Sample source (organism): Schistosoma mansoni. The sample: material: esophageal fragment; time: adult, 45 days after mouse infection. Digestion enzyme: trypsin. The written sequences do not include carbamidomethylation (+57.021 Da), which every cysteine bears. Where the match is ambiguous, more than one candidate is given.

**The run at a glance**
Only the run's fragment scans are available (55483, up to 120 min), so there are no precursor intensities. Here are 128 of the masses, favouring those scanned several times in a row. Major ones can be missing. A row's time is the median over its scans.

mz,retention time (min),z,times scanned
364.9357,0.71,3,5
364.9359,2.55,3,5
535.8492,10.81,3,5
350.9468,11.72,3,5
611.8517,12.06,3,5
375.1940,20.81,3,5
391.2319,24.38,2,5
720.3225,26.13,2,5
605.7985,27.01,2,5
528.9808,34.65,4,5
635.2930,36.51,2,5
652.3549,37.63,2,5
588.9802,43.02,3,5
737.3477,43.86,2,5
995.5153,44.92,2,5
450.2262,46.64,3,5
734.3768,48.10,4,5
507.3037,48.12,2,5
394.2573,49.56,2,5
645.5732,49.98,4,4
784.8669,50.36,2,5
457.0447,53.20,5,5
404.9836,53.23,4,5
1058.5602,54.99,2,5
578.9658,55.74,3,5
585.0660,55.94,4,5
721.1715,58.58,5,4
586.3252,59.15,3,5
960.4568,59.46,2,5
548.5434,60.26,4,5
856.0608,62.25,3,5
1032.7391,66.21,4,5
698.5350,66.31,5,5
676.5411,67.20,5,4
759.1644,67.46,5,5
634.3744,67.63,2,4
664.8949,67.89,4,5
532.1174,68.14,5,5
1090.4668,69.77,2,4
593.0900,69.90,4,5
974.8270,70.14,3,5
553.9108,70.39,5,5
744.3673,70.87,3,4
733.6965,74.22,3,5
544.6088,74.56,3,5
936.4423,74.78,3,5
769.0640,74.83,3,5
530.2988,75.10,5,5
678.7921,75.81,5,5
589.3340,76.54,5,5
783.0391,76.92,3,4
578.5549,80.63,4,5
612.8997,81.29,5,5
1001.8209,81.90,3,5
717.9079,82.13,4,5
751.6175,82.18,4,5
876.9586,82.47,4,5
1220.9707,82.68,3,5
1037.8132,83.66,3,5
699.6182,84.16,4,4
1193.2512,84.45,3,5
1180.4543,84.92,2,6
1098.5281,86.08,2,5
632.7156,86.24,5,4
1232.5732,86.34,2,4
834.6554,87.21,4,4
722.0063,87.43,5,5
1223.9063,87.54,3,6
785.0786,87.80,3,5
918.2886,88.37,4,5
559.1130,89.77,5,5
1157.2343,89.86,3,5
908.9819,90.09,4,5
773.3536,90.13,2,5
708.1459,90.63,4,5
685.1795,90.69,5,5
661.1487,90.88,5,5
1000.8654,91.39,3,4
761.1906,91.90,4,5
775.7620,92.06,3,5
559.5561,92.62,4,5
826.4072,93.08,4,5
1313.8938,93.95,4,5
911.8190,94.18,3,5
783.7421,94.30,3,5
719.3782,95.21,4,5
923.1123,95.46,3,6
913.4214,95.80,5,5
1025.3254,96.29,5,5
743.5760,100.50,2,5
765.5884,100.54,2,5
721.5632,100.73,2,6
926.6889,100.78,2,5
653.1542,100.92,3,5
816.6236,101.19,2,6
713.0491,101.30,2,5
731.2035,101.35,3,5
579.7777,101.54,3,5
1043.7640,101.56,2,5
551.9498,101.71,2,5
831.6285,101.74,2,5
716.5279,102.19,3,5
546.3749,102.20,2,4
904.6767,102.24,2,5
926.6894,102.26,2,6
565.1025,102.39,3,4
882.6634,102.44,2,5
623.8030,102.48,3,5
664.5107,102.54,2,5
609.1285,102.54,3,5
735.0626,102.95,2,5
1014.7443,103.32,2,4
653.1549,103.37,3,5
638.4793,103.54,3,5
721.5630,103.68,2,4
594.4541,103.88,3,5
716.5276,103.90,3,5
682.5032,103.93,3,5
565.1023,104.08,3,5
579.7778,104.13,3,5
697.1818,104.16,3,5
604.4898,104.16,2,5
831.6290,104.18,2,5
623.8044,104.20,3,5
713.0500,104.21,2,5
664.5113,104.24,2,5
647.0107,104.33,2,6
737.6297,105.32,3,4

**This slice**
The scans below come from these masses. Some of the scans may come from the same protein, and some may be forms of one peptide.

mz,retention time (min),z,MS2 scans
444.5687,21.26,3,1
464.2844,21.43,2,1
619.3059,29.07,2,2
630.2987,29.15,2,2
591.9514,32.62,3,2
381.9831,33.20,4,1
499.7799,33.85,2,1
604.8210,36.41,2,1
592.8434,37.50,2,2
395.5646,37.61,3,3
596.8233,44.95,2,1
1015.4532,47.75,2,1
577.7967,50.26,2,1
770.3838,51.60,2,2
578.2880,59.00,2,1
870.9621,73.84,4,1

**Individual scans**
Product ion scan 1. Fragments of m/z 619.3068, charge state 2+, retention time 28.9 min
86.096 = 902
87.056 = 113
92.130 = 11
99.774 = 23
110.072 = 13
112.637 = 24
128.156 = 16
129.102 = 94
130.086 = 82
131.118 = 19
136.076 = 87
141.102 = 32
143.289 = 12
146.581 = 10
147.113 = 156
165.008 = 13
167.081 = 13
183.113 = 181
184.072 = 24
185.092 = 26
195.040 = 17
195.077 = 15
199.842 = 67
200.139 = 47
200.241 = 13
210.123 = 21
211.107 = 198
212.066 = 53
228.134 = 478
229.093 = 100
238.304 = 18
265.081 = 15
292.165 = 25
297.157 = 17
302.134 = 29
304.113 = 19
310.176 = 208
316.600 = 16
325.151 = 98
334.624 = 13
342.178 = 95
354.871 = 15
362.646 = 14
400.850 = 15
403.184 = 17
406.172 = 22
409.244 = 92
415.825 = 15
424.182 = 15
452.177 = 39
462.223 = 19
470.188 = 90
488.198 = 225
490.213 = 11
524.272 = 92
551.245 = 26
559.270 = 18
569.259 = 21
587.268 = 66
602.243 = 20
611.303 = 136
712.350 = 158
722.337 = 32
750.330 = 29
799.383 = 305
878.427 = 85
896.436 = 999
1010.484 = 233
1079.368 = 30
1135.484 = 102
Possible peptides: {"LNNPSTSDVYK": "99%"}
Protein: 200-kDa GPI-anchored surface glycoprotein (A0A3Q0KCT5)
Interpreted peaks:
896.436	y_8
86.096	imm L/I
228.134	b_2
799.383	y_7
1010.484	y_9
488.198	PSTSD internal
310.176	y_2
211.107	b_2-NH3
712.350	y_6
147.113	y_1
611.303	y_5
87.056	imm N
229.093	NN internal
325.151	b_3-NH3
342.178	b_3
129.102	y_1-H2O
409.244	y_3
524.272	y_4
136.076	imm Y
878.427	y_8-H2O
130.086	y_1-NH3
587.268	PSTSDV internal
200.139	a_2
302.134	SDV internal
185.092	PS internal
292.165	y_2-H2O
210.123	b_2-H2O
304.113	TSD internal
403.184	TSDV internal
167.081	PS-H2O internal

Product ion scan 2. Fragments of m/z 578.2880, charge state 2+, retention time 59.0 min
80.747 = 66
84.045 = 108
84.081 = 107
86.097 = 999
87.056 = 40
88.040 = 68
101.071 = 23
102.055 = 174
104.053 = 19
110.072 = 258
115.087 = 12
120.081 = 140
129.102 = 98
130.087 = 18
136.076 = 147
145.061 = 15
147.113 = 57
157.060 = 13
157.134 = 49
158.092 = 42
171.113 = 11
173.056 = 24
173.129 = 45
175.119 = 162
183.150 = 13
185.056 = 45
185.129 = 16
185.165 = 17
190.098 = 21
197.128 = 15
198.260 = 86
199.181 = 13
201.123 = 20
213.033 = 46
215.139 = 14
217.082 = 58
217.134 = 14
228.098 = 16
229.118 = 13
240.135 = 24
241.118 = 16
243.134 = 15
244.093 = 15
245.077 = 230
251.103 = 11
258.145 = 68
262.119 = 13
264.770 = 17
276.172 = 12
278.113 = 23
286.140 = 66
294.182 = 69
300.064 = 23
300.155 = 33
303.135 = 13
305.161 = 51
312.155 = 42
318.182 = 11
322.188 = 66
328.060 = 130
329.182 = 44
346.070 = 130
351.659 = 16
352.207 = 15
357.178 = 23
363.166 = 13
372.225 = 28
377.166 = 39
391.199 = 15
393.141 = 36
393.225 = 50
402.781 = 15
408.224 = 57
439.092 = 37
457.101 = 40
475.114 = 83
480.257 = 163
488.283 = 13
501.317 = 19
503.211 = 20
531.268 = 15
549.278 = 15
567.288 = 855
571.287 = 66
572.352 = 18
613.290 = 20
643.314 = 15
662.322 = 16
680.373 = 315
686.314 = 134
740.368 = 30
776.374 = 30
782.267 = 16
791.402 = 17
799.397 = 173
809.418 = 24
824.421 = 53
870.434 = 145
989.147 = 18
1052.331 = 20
Possible peptides: {"N[+0.9840]GLAIDYNFK": "98%"}
Protein: 200-kDa GPI-anchored surface glycoprotein (A0A3Q0KCT5)
Interpreted peaks:
86.097	imm L/I
799.397	y_6
136.076	imm Y
870.434	y_7
120.081	imm F
686.314	y_5
84.081	imm K-NH3
129.102	y_1-H2O
294.182	y_2
88.040	a_1
258.145	a_3
286.140	b_3
571.287	y_4
408.224	y_3
147.113	y_1
157.134	LA-CO internal
329.182	a_4
87.056	imm N
393.141	DYN internal
300.155	AID internal
173.056	b_2
278.113	YN internal
357.178	b_4
201.123	ID-CO internal
130.087	y_1-NH3
185.129	LA internal
391.199	y_3-NH3
145.061	a_2
229.118	ID internal
262.119	NF internal
276.172	y_2-H2O
171.113	GL internal

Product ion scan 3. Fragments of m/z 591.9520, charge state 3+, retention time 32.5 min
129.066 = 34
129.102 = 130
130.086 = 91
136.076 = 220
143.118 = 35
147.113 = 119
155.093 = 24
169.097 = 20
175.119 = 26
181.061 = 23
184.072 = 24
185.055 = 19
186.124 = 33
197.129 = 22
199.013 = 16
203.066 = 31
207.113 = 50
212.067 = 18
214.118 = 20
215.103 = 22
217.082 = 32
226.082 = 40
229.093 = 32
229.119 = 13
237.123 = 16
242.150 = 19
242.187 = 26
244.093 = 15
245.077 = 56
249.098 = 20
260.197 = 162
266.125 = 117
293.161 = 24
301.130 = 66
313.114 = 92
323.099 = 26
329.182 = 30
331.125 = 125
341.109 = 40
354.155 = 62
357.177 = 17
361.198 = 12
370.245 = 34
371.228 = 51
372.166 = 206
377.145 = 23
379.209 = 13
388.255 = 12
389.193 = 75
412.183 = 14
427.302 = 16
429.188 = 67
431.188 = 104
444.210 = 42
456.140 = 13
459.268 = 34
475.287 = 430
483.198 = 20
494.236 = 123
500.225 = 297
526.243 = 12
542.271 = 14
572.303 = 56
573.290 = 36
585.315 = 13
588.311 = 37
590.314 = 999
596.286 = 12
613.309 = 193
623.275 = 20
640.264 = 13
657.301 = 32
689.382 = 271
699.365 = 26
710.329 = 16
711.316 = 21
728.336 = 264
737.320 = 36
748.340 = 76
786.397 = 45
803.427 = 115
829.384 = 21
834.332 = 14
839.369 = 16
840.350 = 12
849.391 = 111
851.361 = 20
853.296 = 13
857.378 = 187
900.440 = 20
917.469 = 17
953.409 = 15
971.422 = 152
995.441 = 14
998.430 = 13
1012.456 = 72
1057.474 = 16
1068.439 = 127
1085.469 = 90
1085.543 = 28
Possible peptides: {"AYHQLDENNVDSQLK": "99%"}
Protein: 200-kDa GPI-anchored surface glycoprotein (A0A3Q0KCT5)
Interpreted peaks:
590.314	y_5
475.287	y_4
500.225	b_4
689.382	y_6
728.336	b_6
136.076	imm Y
372.166	b_3
613.309	b_5
857.378	b_7
260.197	y_2
971.422	b_8
129.102	y_1-H2O
1068.439	b_9-NH3
331.125	DSQ internal
494.236	HQLD internal
147.113	y_1
266.125	HQ internal
803.427	y_7
313.114	DSQ-H2O internal
130.086	y_1-NH3
1085.469	b_9
429.188	YHQ internal
301.130	YH internal
354.155	b_3-H2O
572.303	y_5-H2O
245.077	DE internal
371.228	y_3-NH3
207.113	a_2
786.397	y_7-NH3
444.210	DSQL internal
226.082	EN-H2O internal
573.290	y_5-NH3
370.245	y_3-H2O
186.124	NV-CO internal
229.093	NN internal
217.082	DE-CO internal
203.066	DS internal
329.182	SQL internal
242.187	y_2-H2O
215.103	VD internal
829.384	a_7
711.316	b_6-NH3
483.198	b_4-NH3
900.440	y_8-NH3
214.118	NV internal
242.150	QL internal
185.055	DS-H2O internal
357.177	QLD internal
917.469	y_8
1057.474	a_9
710.329	b_6-H2O
839.369	b_7-H2O
953.409	b_8-H2O
244.093	EN internal
542.271	YHQL internal
585.315	a_5
379.209	HQL internal
229.119	LD internal
388.255	y_3
840.350	b_7-NH3
596.286	b_5-NH3

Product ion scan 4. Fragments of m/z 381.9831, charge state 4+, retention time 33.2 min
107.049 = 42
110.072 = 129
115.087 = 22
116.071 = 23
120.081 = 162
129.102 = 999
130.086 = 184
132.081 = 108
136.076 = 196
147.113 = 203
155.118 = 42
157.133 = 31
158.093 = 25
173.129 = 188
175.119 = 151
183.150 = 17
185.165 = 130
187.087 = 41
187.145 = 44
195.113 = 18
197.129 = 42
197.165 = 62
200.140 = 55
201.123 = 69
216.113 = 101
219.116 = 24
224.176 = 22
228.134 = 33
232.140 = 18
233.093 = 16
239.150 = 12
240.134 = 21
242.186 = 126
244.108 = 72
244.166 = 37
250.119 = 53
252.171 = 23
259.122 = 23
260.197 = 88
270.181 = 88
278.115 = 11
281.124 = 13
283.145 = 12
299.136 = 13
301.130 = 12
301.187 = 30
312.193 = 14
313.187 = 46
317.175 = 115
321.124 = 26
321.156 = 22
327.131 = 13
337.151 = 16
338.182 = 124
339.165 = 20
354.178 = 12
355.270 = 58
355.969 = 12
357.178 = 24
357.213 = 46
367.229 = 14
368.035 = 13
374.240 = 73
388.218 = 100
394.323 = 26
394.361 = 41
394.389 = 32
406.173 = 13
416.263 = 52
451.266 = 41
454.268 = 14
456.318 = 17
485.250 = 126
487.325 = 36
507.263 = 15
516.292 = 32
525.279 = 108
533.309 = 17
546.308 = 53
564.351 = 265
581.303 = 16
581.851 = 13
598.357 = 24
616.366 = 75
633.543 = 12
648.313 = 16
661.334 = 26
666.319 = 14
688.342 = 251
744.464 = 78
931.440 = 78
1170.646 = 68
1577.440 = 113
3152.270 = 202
Possible peptides: {"IKLPSNQKEINLK": "99%"}
Protein: 200-kDa GPI-anchored surface glycoprotein (A0A3Q0KCT5)
Interpreted peaks:
129.102	y_1-H2O
147.113	y_1
130.086	y_1-NH3
242.186	b_2
260.197	y_2
270.181	b_5 2+
744.464	y_6
616.366	y_5
374.240	y_3
1170.646	y_10
355.270	b_3
357.213	y_3-NH3
244.166	y_4 2+
487.325	y_4
598.357	y_5-H2O
224.176	b_2-H2O

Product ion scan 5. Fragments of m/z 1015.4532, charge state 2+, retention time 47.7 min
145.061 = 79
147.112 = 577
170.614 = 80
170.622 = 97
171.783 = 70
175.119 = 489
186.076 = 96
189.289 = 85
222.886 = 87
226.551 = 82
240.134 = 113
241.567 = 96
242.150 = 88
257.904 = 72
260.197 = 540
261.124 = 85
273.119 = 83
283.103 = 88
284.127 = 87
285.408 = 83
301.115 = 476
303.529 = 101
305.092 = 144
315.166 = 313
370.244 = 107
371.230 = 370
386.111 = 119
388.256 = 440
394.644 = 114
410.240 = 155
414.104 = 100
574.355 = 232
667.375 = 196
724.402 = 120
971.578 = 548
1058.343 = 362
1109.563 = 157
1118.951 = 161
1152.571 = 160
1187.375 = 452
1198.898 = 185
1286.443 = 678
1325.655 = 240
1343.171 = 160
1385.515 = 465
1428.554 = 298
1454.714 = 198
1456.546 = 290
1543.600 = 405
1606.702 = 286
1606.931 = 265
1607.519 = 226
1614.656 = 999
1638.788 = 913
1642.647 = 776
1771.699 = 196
Possible peptides: {"SGCSPSESEDEVVASVQLK, carrying a sodium ion in place of a proton (+21.982 Da) at an undetermined site": "90%"}
Protein: 200-kDa GPI-anchored surface glycoprotein (A0A3Q0KCT5)
Interpreted peaks:
1614.656	a_16
1638.788	y_15
1642.647	b_16
1286.443	b_12
147.112	y_1
260.197	y_2
1385.515	b_13
1187.375	b_11
388.256	y_3
1543.600	b_15
371.230	y_3-NH3
1058.343	b_10
315.166	SVQ internal
1428.554	a_14
1456.546	b_14
1325.655	y_12
574.355	y_5
1454.714	y_13
305.092	b_3
370.244	y_3-H2O
242.150	QL internal
145.061	b_2

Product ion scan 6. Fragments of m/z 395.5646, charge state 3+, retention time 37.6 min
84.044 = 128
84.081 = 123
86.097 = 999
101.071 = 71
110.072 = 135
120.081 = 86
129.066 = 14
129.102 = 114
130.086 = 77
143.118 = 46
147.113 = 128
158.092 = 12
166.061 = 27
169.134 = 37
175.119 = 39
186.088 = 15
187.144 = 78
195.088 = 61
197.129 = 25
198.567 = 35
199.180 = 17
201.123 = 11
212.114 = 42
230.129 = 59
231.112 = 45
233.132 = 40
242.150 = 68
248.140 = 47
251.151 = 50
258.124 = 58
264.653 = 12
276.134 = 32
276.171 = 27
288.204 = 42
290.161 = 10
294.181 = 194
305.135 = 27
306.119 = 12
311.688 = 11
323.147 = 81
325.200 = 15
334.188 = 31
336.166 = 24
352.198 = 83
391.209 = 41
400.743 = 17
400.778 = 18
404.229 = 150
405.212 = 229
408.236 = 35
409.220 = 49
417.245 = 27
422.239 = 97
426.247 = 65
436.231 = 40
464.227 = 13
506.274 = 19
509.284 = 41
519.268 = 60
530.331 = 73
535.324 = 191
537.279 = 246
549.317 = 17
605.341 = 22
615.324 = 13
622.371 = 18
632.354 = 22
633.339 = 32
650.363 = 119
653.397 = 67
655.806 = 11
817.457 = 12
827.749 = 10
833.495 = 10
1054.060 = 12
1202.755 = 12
Possible peptides: {"TIHGQIIQFK": "99%"}
Protein: 200-kDa GPI-anchored surface glycoprotein (A0A3Q0KCT5)
Interpreted peaks:
86.097	imm L/I
537.279	b_5
405.212	y_3-NH3
294.181	y_2
535.324	y_4
404.229	y_3-H2O
110.072	imm H
147.113	y_1
84.044	imm Q-NH3
84.081	imm K-NH3
650.363	b_6
129.102	y_1-H2O
422.239	y_3
120.081	imm F
352.198	b_3
323.147	HGQ internal
187.144	a_2
130.086	y_1-NH3
101.071	imm Q
242.150	QI internal
195.088	HG internal
519.268	b_5-H2O
251.151	IH internal
409.220	b_4
248.140	QF-CO internal
391.209	b_4-H2O
509.284	a_5
436.231	IHGQ internal
276.134	QF internal
633.339	b_6-NH3
334.188	b_3-H2O
276.171	y_2-H2O
417.245	y_7 2+
197.129	b_2-H2O
632.354	b_6-H2O
622.371	a_6
186.088	GQ internal
158.092	GQ-CO internal
833.495	y_7

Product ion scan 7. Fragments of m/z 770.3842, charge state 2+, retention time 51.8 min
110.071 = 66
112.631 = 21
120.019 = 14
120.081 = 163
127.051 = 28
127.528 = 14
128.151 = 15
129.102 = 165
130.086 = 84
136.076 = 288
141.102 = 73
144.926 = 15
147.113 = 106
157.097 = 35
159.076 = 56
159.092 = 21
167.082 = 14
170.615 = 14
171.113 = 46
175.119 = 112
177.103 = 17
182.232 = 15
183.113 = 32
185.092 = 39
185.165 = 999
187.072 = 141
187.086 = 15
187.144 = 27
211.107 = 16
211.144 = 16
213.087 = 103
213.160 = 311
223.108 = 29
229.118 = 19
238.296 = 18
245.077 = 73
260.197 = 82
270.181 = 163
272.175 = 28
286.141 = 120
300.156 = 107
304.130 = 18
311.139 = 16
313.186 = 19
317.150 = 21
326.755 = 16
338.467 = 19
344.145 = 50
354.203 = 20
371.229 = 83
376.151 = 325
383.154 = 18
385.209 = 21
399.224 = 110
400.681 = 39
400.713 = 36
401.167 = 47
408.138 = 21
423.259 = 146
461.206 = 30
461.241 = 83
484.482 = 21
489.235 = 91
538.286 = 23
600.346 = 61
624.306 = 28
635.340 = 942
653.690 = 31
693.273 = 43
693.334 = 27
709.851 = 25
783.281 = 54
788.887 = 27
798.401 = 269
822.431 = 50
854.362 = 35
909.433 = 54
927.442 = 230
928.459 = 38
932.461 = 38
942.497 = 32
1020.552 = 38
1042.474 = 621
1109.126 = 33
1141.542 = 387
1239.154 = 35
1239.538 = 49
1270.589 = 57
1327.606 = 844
Possible peptides: {"VIGEVDEYPDYIK": "99%"}
Protein: 200-kDa GPI-anchored surface glycoprotein (A0A3Q0KCT5)
Interpreted peaks:
185.165	a_2
635.340	y_5
1327.606	y_11
1042.474	y_8
1141.542	y_9
376.151	YPD internal
213.160	b_2
136.076	imm Y
798.401	y_6
927.442	y_7
129.102	y_1-H2O
270.181	b_3
423.259	y_3
187.072	GE internal
286.141	GEV internal
399.224	b_4
300.156	IGE internal
147.113	y_1
213.087	PD internal
489.235	PDYI internal
130.086	y_1-NH3
371.229	a_4
260.197	y_2
245.077	DE internal
1270.589	y_10
159.076	GE-CO internal
909.433	y_7-H2O
344.145	EVD internal
401.167	GEVD internal
171.113	IG internal
185.092	PD-CO internal
538.286	y_4
408.138	DEY internal
229.118	EV internal
211.107	EV-H2O internal

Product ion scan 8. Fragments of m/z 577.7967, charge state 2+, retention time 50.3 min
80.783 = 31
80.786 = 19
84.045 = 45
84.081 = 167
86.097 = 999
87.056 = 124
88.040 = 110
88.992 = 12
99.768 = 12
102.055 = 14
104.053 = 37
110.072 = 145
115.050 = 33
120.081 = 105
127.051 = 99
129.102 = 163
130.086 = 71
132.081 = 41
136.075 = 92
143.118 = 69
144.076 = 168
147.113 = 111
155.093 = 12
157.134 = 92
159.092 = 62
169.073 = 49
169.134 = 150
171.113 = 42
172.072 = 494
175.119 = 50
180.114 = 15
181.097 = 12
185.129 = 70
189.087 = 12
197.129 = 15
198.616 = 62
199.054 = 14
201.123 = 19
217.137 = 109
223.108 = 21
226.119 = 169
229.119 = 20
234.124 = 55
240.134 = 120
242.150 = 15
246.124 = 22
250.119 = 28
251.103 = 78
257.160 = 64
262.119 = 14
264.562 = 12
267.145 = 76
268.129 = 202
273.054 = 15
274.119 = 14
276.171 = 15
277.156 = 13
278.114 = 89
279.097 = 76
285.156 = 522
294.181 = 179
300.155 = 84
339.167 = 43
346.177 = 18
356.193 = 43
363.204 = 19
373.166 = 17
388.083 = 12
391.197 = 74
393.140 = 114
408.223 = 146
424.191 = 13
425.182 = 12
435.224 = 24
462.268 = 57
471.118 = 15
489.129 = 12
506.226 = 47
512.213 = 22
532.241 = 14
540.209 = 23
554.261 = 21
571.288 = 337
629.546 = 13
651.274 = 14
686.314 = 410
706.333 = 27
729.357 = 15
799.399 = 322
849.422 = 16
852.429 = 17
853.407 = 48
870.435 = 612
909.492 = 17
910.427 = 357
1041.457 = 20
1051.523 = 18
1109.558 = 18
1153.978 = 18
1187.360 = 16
Relative to scan 2, this peptide measures about 0.98 Da lighter. Shared peaks include that scan's y_1, y_2, y_3, y_4, y_5, y_6 and y_7. Shifted by that mass: that scan's b_2 to 172.072, b_3 to 285.156, b_4 to 356.193.
Possible peptides: {"NGLAIDYNFK": "99%"}
Protein: 200-kDa GPI-anchored surface glycoprotein (A0A3Q0KCT5)
Interpreted peaks:
86.097	imm L/I
870.435	y_7
285.156	b_3
172.072	b_2
686.314	y_5
571.288	y_4
799.399	y_6
268.129	b_3-NH3
294.181	y_2
144.076	a_2
84.081	imm K-NH3
129.102	y_1-H2O
408.223	y_3
87.056	a_1
393.140	DYN internal
147.113	y_1
88.040	imm D
120.081	imm F
136.075	imm Y
157.134	LA-CO internal
278.114	YN internal
300.155	AID internal
251.103	DY-CO internal
279.097	DY internal
267.145	b_3-H2O
391.197	y_3-NH3
130.086	y_1-NH3
185.129	LA internal
143.118	GL-CO internal
257.160	a_3
234.124	NF-CO internal
853.407	y_7-NH3
506.226	IDYN internal
356.193	b_4
339.167	b_4-NH3
171.113	GL internal
250.119	YN-CO internal
540.209	DYNF internal
554.261	y_4-NH3
229.119	ID internal
201.123	ID-CO internal
852.429	y_7-H2O
276.171	y_2-H2O
242.150	GLA internal
729.357	b_7-H2O
262.119	NF internal
277.156	y_2-NH3
425.182	YNF internal

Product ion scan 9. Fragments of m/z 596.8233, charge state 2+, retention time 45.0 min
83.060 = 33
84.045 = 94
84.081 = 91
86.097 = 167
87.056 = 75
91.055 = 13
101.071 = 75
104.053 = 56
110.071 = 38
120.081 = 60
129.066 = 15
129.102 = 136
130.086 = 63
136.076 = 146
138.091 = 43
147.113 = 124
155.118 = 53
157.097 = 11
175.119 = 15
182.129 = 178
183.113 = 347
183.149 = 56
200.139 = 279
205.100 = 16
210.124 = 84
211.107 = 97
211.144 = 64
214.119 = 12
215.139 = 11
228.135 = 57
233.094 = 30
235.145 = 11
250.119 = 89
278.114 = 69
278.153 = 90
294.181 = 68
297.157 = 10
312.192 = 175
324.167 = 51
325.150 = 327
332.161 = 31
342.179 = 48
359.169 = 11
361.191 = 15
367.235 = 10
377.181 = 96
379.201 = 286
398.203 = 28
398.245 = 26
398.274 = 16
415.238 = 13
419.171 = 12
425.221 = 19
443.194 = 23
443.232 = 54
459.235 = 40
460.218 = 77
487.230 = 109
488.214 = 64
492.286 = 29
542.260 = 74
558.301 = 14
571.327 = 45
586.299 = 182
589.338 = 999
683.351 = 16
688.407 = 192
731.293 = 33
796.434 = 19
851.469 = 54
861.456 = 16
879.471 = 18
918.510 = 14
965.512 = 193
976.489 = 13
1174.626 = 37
Possible peptides: {"QVNYVPITMK": "99%"}
Protein: 200-kDa GPI-anchored surface glycoprotein (A0A3Q0KCT5)
Interpreted peaks:
589.338	y_5
325.150	b_3-NH3
379.201	y_3
200.139	a_2
965.512	y_8
688.407	y_6
586.299	b_5-H2O
312.192	PIT internal
86.097	imm L/I
136.076	imm Y
129.102	y_1-H2O
147.113	y_1
487.230	b_4-H2O
211.107	b_2-NH3
377.181	VNY internal
84.045	imm Q-NH3
84.081	imm K-NH3
278.153	y_2
250.119	NY-CO internal
210.124	b_2-H2O
101.071	a_1
87.056	imm N
278.114	NY internal
294.181	PIT-H2O internal
211.144	PI internal
488.214	b_4-NH3
130.086	y_1-NH3
228.135	b_2
183.149	PI-CO internal
104.053	imm M
851.469	y_7
443.232	PITM internal
324.167	b_3-H2O
342.179	b_3
571.327	y_5-H2O
233.094	TM internal
492.286	y_4
796.434	b_7-H2O
683.351	b_6-H2O
205.100	TM-CO internal
361.191	y_3-H2O
214.119	VN internal
215.139	IT internal

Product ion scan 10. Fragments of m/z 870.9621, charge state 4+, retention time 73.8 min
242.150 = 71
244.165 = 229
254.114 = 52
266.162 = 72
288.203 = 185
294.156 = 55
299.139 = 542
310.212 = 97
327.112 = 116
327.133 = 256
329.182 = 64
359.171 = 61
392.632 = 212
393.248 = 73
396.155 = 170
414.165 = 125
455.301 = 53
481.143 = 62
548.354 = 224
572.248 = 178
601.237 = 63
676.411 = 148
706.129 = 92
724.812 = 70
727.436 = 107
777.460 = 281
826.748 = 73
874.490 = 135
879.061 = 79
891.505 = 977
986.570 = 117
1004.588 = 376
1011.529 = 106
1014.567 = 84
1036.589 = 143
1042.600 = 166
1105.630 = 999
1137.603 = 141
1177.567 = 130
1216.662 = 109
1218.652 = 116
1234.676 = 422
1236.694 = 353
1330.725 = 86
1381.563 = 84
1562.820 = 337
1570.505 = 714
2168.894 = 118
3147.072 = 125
Possible peptides: {"YYSLQVQVRPSQIPSCLNLETLNTQFILR": "90%"}
Protein: 200-kDa GPI-anchored surface glycoprotein (A0A3Q0KCT5)
Interpreted peaks:
1105.630	y_9
891.505	y_7
299.139	a_2
1004.588	y_8
1562.820	b_13
777.460	y_6
327.133	b_2
548.354	y_4
288.203	y_2
572.248	PSCLN internal
396.155	b_3-H2O
676.411	y_5
1137.603	b_9
414.165	b_3
986.570	y_8-H2O
1330.725	y_11-NH3
242.150	LQ internal
329.182	SLQ internal

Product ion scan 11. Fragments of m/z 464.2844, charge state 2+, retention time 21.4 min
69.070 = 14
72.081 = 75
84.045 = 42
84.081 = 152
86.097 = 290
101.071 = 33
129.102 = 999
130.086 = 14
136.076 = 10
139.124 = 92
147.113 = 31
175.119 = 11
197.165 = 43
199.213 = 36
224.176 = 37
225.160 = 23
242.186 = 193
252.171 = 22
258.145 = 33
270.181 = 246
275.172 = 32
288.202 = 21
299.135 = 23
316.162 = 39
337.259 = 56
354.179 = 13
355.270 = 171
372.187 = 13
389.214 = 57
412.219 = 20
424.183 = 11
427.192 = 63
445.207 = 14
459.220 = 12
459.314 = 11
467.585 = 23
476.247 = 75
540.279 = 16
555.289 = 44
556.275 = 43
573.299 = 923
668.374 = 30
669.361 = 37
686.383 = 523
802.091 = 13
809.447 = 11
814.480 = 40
Relative to scan 4, the neutral mass is about 597.35 Da lighter. Recurring here: that scan's b_2, b_3, b_5 2+ and y_1. Shifted by that mass: that scan's y_10 to 573.299 (y_5 here).
Possible peptides: {"IKLPSNQK": "99%"}
Protein: 200-kDa GPI-anchored surface glycoprotein (A0A3Q0KCT5)
Interpreted peaks:
129.102	y_1-H2O
573.299	y_5
686.383	y_6
86.097	imm L/I
270.181	b_5 2+
242.186	b_2
355.270	b_3
84.081	imm K-NH3
476.247	y_4
427.192	PSNQ internal
389.214	y_3
337.259	b_3-H2O
555.289	y_5-H2O
556.275	y_5-NH3
84.045	imm Q-NH3
814.480	y_7
224.176	b_2-H2O
669.361	y_6-NH3
258.145	y_2-NH3
101.071	imm Q
275.172	y_2
147.113	y_1
668.374	y_6-H2O
225.160	b_2-NH3
299.135	PSN internal
412.219	LPSN internal
130.086	y_1-NH3
372.187	y_3-NH3
459.220	y_4-NH3

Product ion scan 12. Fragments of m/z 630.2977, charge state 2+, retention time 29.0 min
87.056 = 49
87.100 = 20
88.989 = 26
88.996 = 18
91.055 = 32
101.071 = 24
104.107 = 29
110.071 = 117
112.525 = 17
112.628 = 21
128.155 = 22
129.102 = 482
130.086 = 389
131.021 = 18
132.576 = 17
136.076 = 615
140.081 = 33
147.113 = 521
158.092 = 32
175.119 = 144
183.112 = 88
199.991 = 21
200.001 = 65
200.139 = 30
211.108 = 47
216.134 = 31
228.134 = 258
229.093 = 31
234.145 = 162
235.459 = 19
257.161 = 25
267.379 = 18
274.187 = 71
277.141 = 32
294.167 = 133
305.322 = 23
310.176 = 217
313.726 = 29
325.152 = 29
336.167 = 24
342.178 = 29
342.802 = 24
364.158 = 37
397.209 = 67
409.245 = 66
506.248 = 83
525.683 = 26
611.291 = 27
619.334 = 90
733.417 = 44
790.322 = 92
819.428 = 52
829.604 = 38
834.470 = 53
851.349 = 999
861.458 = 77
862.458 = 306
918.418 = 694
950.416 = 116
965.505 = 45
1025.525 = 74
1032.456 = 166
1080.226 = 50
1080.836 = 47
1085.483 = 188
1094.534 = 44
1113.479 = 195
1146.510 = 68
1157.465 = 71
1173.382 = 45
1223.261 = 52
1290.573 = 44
Against scan 1, the neutral mass is about 21.98 Da heavier. Shared peaks include scan 1's b_2, b_3, y_1, y_2 and y_3. Shifted by that mass: scan 1's y_8 to 918.418, y_9 to 1032.456.
Possible peptides: {"LNNPSTSDVYK plus a sodium ion in place of a proton (+21.982 Da), site not determined": "90%"}
Protein: 200-kDa GPI-anchored surface glycoprotein (A0A3Q0KCT5)
Interpreted peaks:
851.349	b_8
918.418	y_8
136.076	imm Y
147.113	y_1
129.102	y_1-H2O
130.086	y_1-NH3
228.134	b_2
310.176	y_2
1113.479	b_10
1085.483	a_10
1032.456	y_9
950.416	b_9
1146.510	y_10
409.245	y_3
87.056	imm N
211.108	b_2-NH3
229.093	NN internal
200.139	a_2
342.178	b_3
325.152	b_3-NH3

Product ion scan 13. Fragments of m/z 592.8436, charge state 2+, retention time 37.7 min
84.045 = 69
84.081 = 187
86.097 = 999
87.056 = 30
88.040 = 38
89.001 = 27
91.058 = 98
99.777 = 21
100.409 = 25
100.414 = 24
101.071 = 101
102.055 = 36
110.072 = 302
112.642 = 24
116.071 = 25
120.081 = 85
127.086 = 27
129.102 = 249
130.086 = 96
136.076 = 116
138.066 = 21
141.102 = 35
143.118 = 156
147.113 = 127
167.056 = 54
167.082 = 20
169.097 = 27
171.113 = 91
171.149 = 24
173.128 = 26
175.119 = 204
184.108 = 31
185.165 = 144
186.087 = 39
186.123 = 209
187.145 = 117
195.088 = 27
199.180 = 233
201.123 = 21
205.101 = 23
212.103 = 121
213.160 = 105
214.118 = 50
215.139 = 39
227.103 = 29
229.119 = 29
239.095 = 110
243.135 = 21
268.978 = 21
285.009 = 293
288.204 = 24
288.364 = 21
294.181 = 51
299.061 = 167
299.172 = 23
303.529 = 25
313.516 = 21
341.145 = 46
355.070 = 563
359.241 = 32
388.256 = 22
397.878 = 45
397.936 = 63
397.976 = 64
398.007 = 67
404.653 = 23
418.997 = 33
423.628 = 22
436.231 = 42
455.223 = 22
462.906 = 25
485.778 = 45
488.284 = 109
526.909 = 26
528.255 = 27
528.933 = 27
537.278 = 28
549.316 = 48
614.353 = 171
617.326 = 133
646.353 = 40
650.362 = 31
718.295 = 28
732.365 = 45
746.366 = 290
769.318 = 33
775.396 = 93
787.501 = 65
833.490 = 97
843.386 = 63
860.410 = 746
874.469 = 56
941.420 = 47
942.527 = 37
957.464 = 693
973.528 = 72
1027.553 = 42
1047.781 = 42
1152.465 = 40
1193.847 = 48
The same neutral mass as scan 6, in a different charge state and at about the same time. The peaks in common include that scan's b_5, b_6, y_1, y_2 and y_7.
Possible peptides: {"TIHGQIIQFK": "98%"}
Protein: 200-kDa GPI-anchored surface glycoprotein (A0A3Q0KCT5)
Interpreted peaks:
86.097	imm L/I
110.072	imm H
129.102	y_1-H2O
84.081	imm K-NH3
147.113	y_1
187.145	a_2
101.071	imm Q
833.490	y_7
130.086	y_1-NH3
120.081	imm F
84.045	imm Q-NH3
294.181	y_2
485.778	y_8 2+
436.231	IHGQ internal
215.139	b_2
650.362	b_6
537.278	b_5
299.172	GQI internal

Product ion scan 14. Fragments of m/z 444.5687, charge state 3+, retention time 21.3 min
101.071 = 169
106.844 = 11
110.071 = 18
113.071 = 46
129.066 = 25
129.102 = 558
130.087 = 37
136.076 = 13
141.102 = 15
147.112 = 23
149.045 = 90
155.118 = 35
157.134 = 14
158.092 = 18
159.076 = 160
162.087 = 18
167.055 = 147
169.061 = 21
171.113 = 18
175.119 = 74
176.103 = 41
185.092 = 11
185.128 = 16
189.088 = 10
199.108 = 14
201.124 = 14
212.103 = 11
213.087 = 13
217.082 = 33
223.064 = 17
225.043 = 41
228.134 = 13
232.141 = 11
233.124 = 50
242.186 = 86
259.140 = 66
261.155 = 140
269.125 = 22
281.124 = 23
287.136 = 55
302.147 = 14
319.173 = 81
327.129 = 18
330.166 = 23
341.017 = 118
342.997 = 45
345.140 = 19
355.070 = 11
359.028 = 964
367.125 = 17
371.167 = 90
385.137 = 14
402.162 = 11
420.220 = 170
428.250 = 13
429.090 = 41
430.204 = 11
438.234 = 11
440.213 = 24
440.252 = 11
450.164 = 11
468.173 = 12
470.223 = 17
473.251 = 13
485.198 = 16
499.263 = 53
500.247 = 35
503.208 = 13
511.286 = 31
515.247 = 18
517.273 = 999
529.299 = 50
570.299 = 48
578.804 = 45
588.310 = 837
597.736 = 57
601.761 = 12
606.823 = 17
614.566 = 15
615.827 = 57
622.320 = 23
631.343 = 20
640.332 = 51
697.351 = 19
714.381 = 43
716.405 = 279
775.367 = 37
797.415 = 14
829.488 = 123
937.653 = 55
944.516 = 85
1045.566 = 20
Possible peptides: {"TGQTDLKAPTSGR": "99%"}
Protein: 200-kDa GPI-anchored surface glycoprotein (A0A3Q0KCT5)
Interpreted peaks:
517.273	y_5
588.310	y_6
716.405	y_7
420.220	y_4
101.071	imm Q
159.076	b_2
829.488	y_8
242.186	LK internal
944.516	y_9
319.173	y_3
175.119	y_1
259.140	y_5 2+
615.827	y_12 2+
287.136	b_3
499.263	y_5-H2O
570.299	y_6-H2O
578.804	y_11-NH3 2+
500.247	y_5-NH3
217.082	TD internal
330.166	TDL internal
269.125	b_3-H2O
1045.566	y_10
345.140	QTD internal
327.129	QTD-H2O internal
158.092	y_1-NH3
171.113	PT-CO internal
606.823	y_12-H2O 2+
485.198	b_5-H2O
199.108	PT internal
797.415	b_8-H2O
302.147	y_3-NH3
428.250	DLKA internal
503.208	b_5
232.141	y_2
402.162	GQTD internal
189.088	TS internal

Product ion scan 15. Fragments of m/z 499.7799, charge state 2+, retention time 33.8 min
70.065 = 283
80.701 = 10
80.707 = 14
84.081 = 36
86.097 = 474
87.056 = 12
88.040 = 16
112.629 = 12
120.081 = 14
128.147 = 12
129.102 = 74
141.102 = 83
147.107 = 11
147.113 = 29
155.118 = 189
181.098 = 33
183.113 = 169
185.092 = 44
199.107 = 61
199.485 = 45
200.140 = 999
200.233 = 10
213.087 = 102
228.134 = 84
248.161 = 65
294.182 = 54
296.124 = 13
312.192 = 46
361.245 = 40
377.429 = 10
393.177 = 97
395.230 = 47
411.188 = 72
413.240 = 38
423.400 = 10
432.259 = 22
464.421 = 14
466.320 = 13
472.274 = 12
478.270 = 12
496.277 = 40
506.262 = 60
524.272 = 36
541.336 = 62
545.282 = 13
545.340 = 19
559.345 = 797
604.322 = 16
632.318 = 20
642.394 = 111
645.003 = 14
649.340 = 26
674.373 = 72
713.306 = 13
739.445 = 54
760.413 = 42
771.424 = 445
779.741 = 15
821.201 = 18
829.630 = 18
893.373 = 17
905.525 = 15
Possible peptides: {"NIPDPTITK": "99%"}
Protein: 200-kDa GPI-anchored surface glycoprotein (A0A3Q0KCT5)
Interpreted peaks:
200.140	a_2
559.345	y_5
86.097	imm L/I
771.424	y_7
70.065	imm P
213.087	PD internal
228.134	b_2
129.102	y_1-H2O
674.373	y_6
411.188	PDPT internal
248.161	y_2
541.336	y_5-H2O
199.107	PT internal
294.182	PTI-H2O internal
312.192	PTI internal
185.092	PD-CO internal
361.245	y_3
413.240	PTIT internal
84.081	imm K-NH3
524.272	PDPTI internal
181.098	PT-H2O internal
147.113	y_1
88.040	imm D
87.056	a_1

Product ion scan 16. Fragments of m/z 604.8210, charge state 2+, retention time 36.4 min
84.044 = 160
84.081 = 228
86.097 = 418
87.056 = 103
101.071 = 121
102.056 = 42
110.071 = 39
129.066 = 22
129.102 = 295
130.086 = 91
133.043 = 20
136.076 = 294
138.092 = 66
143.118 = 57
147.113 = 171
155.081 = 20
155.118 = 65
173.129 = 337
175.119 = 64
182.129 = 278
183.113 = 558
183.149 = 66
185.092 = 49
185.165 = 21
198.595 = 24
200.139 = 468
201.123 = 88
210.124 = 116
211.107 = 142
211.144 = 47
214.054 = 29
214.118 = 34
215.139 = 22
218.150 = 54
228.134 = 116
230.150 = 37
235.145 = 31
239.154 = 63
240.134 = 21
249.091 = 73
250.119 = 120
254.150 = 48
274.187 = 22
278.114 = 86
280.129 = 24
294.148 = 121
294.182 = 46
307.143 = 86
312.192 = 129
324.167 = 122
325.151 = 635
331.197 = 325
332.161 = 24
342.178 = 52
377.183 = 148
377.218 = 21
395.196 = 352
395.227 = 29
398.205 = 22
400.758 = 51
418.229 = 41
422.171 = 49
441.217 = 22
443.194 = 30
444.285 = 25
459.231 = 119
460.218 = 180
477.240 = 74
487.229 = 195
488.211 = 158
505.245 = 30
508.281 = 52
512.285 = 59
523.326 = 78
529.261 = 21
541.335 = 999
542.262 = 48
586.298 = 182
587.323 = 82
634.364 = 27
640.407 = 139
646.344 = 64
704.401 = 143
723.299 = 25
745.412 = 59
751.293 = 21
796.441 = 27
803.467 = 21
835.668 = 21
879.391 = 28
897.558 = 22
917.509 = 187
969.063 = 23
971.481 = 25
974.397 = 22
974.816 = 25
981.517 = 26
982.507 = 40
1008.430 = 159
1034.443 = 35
Against scan 9, this peptide measures about 16.00 Da heavier. The peaks in common include scan 9's b_2, b_3 and y_1. Moved by the same mass: that scan's y_2 to 294.148, y_3 to 395.196, y_4 to 508.281, y_6 to 704.401, y_8 to 981.517.
Possible peptides: {"QVNYVPITM[+15.9949]K": "99%"}
Protein: 200-kDa GPI-anchored surface glycoprotein (A0A3Q0KCT5)
Interpreted peaks:
541.335	y_5-CH4SO
325.151	b_3-NH3
200.139	a_2
86.097	imm L/I
395.196	y_3
331.197	y_3-CH4SO
129.102	y_1-H2O
136.076	imm Y
84.081	imm K-NH3
487.229	b_4-H2O
917.509	y_8-CH4SO
586.298	b_5-H2O
147.113	y_1
84.044	imm Q-NH3
488.211	b_4-NH3
377.183	y_3-H2O
704.401	y_6
211.107	b_2-NH3
640.407	y_6-CH4SO
312.192	PIT internal
324.167	b_3-H2O
294.148	y_2
101.071	a_1
459.231	PITM[+15.9949] internal
210.124	b_2-H2O
228.134	b_2
87.056	imm N
130.086	y_1-NH3
587.323	y_5-H2O
342.178	b_3
508.281	y_4
294.182	PIT-H2O internal
230.150	y_2-CH4SO
505.245	b_4
796.441	b_7-H2O
981.517	y_8
444.285	y_4-CH4SO
803.467	y_7-CH4SO

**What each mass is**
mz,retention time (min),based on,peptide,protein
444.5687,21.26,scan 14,TGQTDLKAPTSGR,200-kDa GPI-anchored surface glycoprotein (A0A3Q0KCT5)
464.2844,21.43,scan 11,IKLPSNQK,200-kDa GPI-anchored surface glycoprotein (A0A3Q0KCT5)
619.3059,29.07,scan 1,LNNPSTSDVYK,200-kDa GPI-anchored surface glycoprotein (A0A3Q0KCT5)
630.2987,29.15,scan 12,LNNPSTSDVYK + a sodium ion in place of a proton (+21.982 Da) (site open),200-kDa GPI-anchored surface glycoprotein (A0A3Q0KCT5)
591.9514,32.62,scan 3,AYHQLDENNVDSQLK,200-kDa GPI-anchored surface glycoprotein (A0A3Q0KCT5)
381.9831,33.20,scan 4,IKLPSNQKEINLK,200-kDa GPI-anchored surface glycoprotein (A0A3Q0KCT5)
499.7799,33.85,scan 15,NIPDPTITK,200-kDa GPI-anchored surface glycoprotein (A0A3Q0KCT5)
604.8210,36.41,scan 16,QVNYVPITM[+15.9949]K,200-kDa GPI-anchored surface glycoprotein (A0A3Q0KCT5)
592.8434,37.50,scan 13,TIHGQIIQFK,200-kDa GPI-anchored surface glycoprotein (A0A3Q0KCT5)
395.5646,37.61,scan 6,TIHGQIIQFK,200-kDa GPI-anchored surface glycoprotein (A0A3Q0KCT5)
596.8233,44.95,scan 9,QVNYVPITMK,200-kDa GPI-anchored surface glycoprotein (A0A3Q0KCT5)
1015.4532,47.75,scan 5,"SGCSPSESEDEVVASVQLK plus a sodium ion in place of a proton (+21.982 Da), site not determined",200-kDa GPI-anchored surface glycoprotein (A0A3Q0KCT5)
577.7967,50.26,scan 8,NGLAIDYNFK,200-kDa GPI-anchored surface glycoprotein (A0A3Q0KCT5)
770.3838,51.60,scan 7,VIGEVDEYPDYIK,200-kDa GPI-anchored surface glycoprotein (A0A3Q0KCT5)
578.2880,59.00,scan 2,N[+0.9840]GLAIDYNFK,200-kDa GPI-anchored surface glycoprotein (A0A3Q0KCT5)
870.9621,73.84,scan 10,YYSLQVQVRPSQIPSCLNLETLNTQFILR,200-kDa GPI-anchored surface glycoprotein (A0A3Q0KCT5)

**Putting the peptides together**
- Scans 1, 2, 3, 4, 5, 6, 7, 8, 9, 10, 11, 12, 13, 14, 15 and 16: 12 peptides of 200-kDa GPI-anchored surface glycoprotein (A0A3Q0KCT5). These scans cover residues 640-654, 661-679, 696-716, 820-832, 928-946 and 974-1038 of its 1679 residues.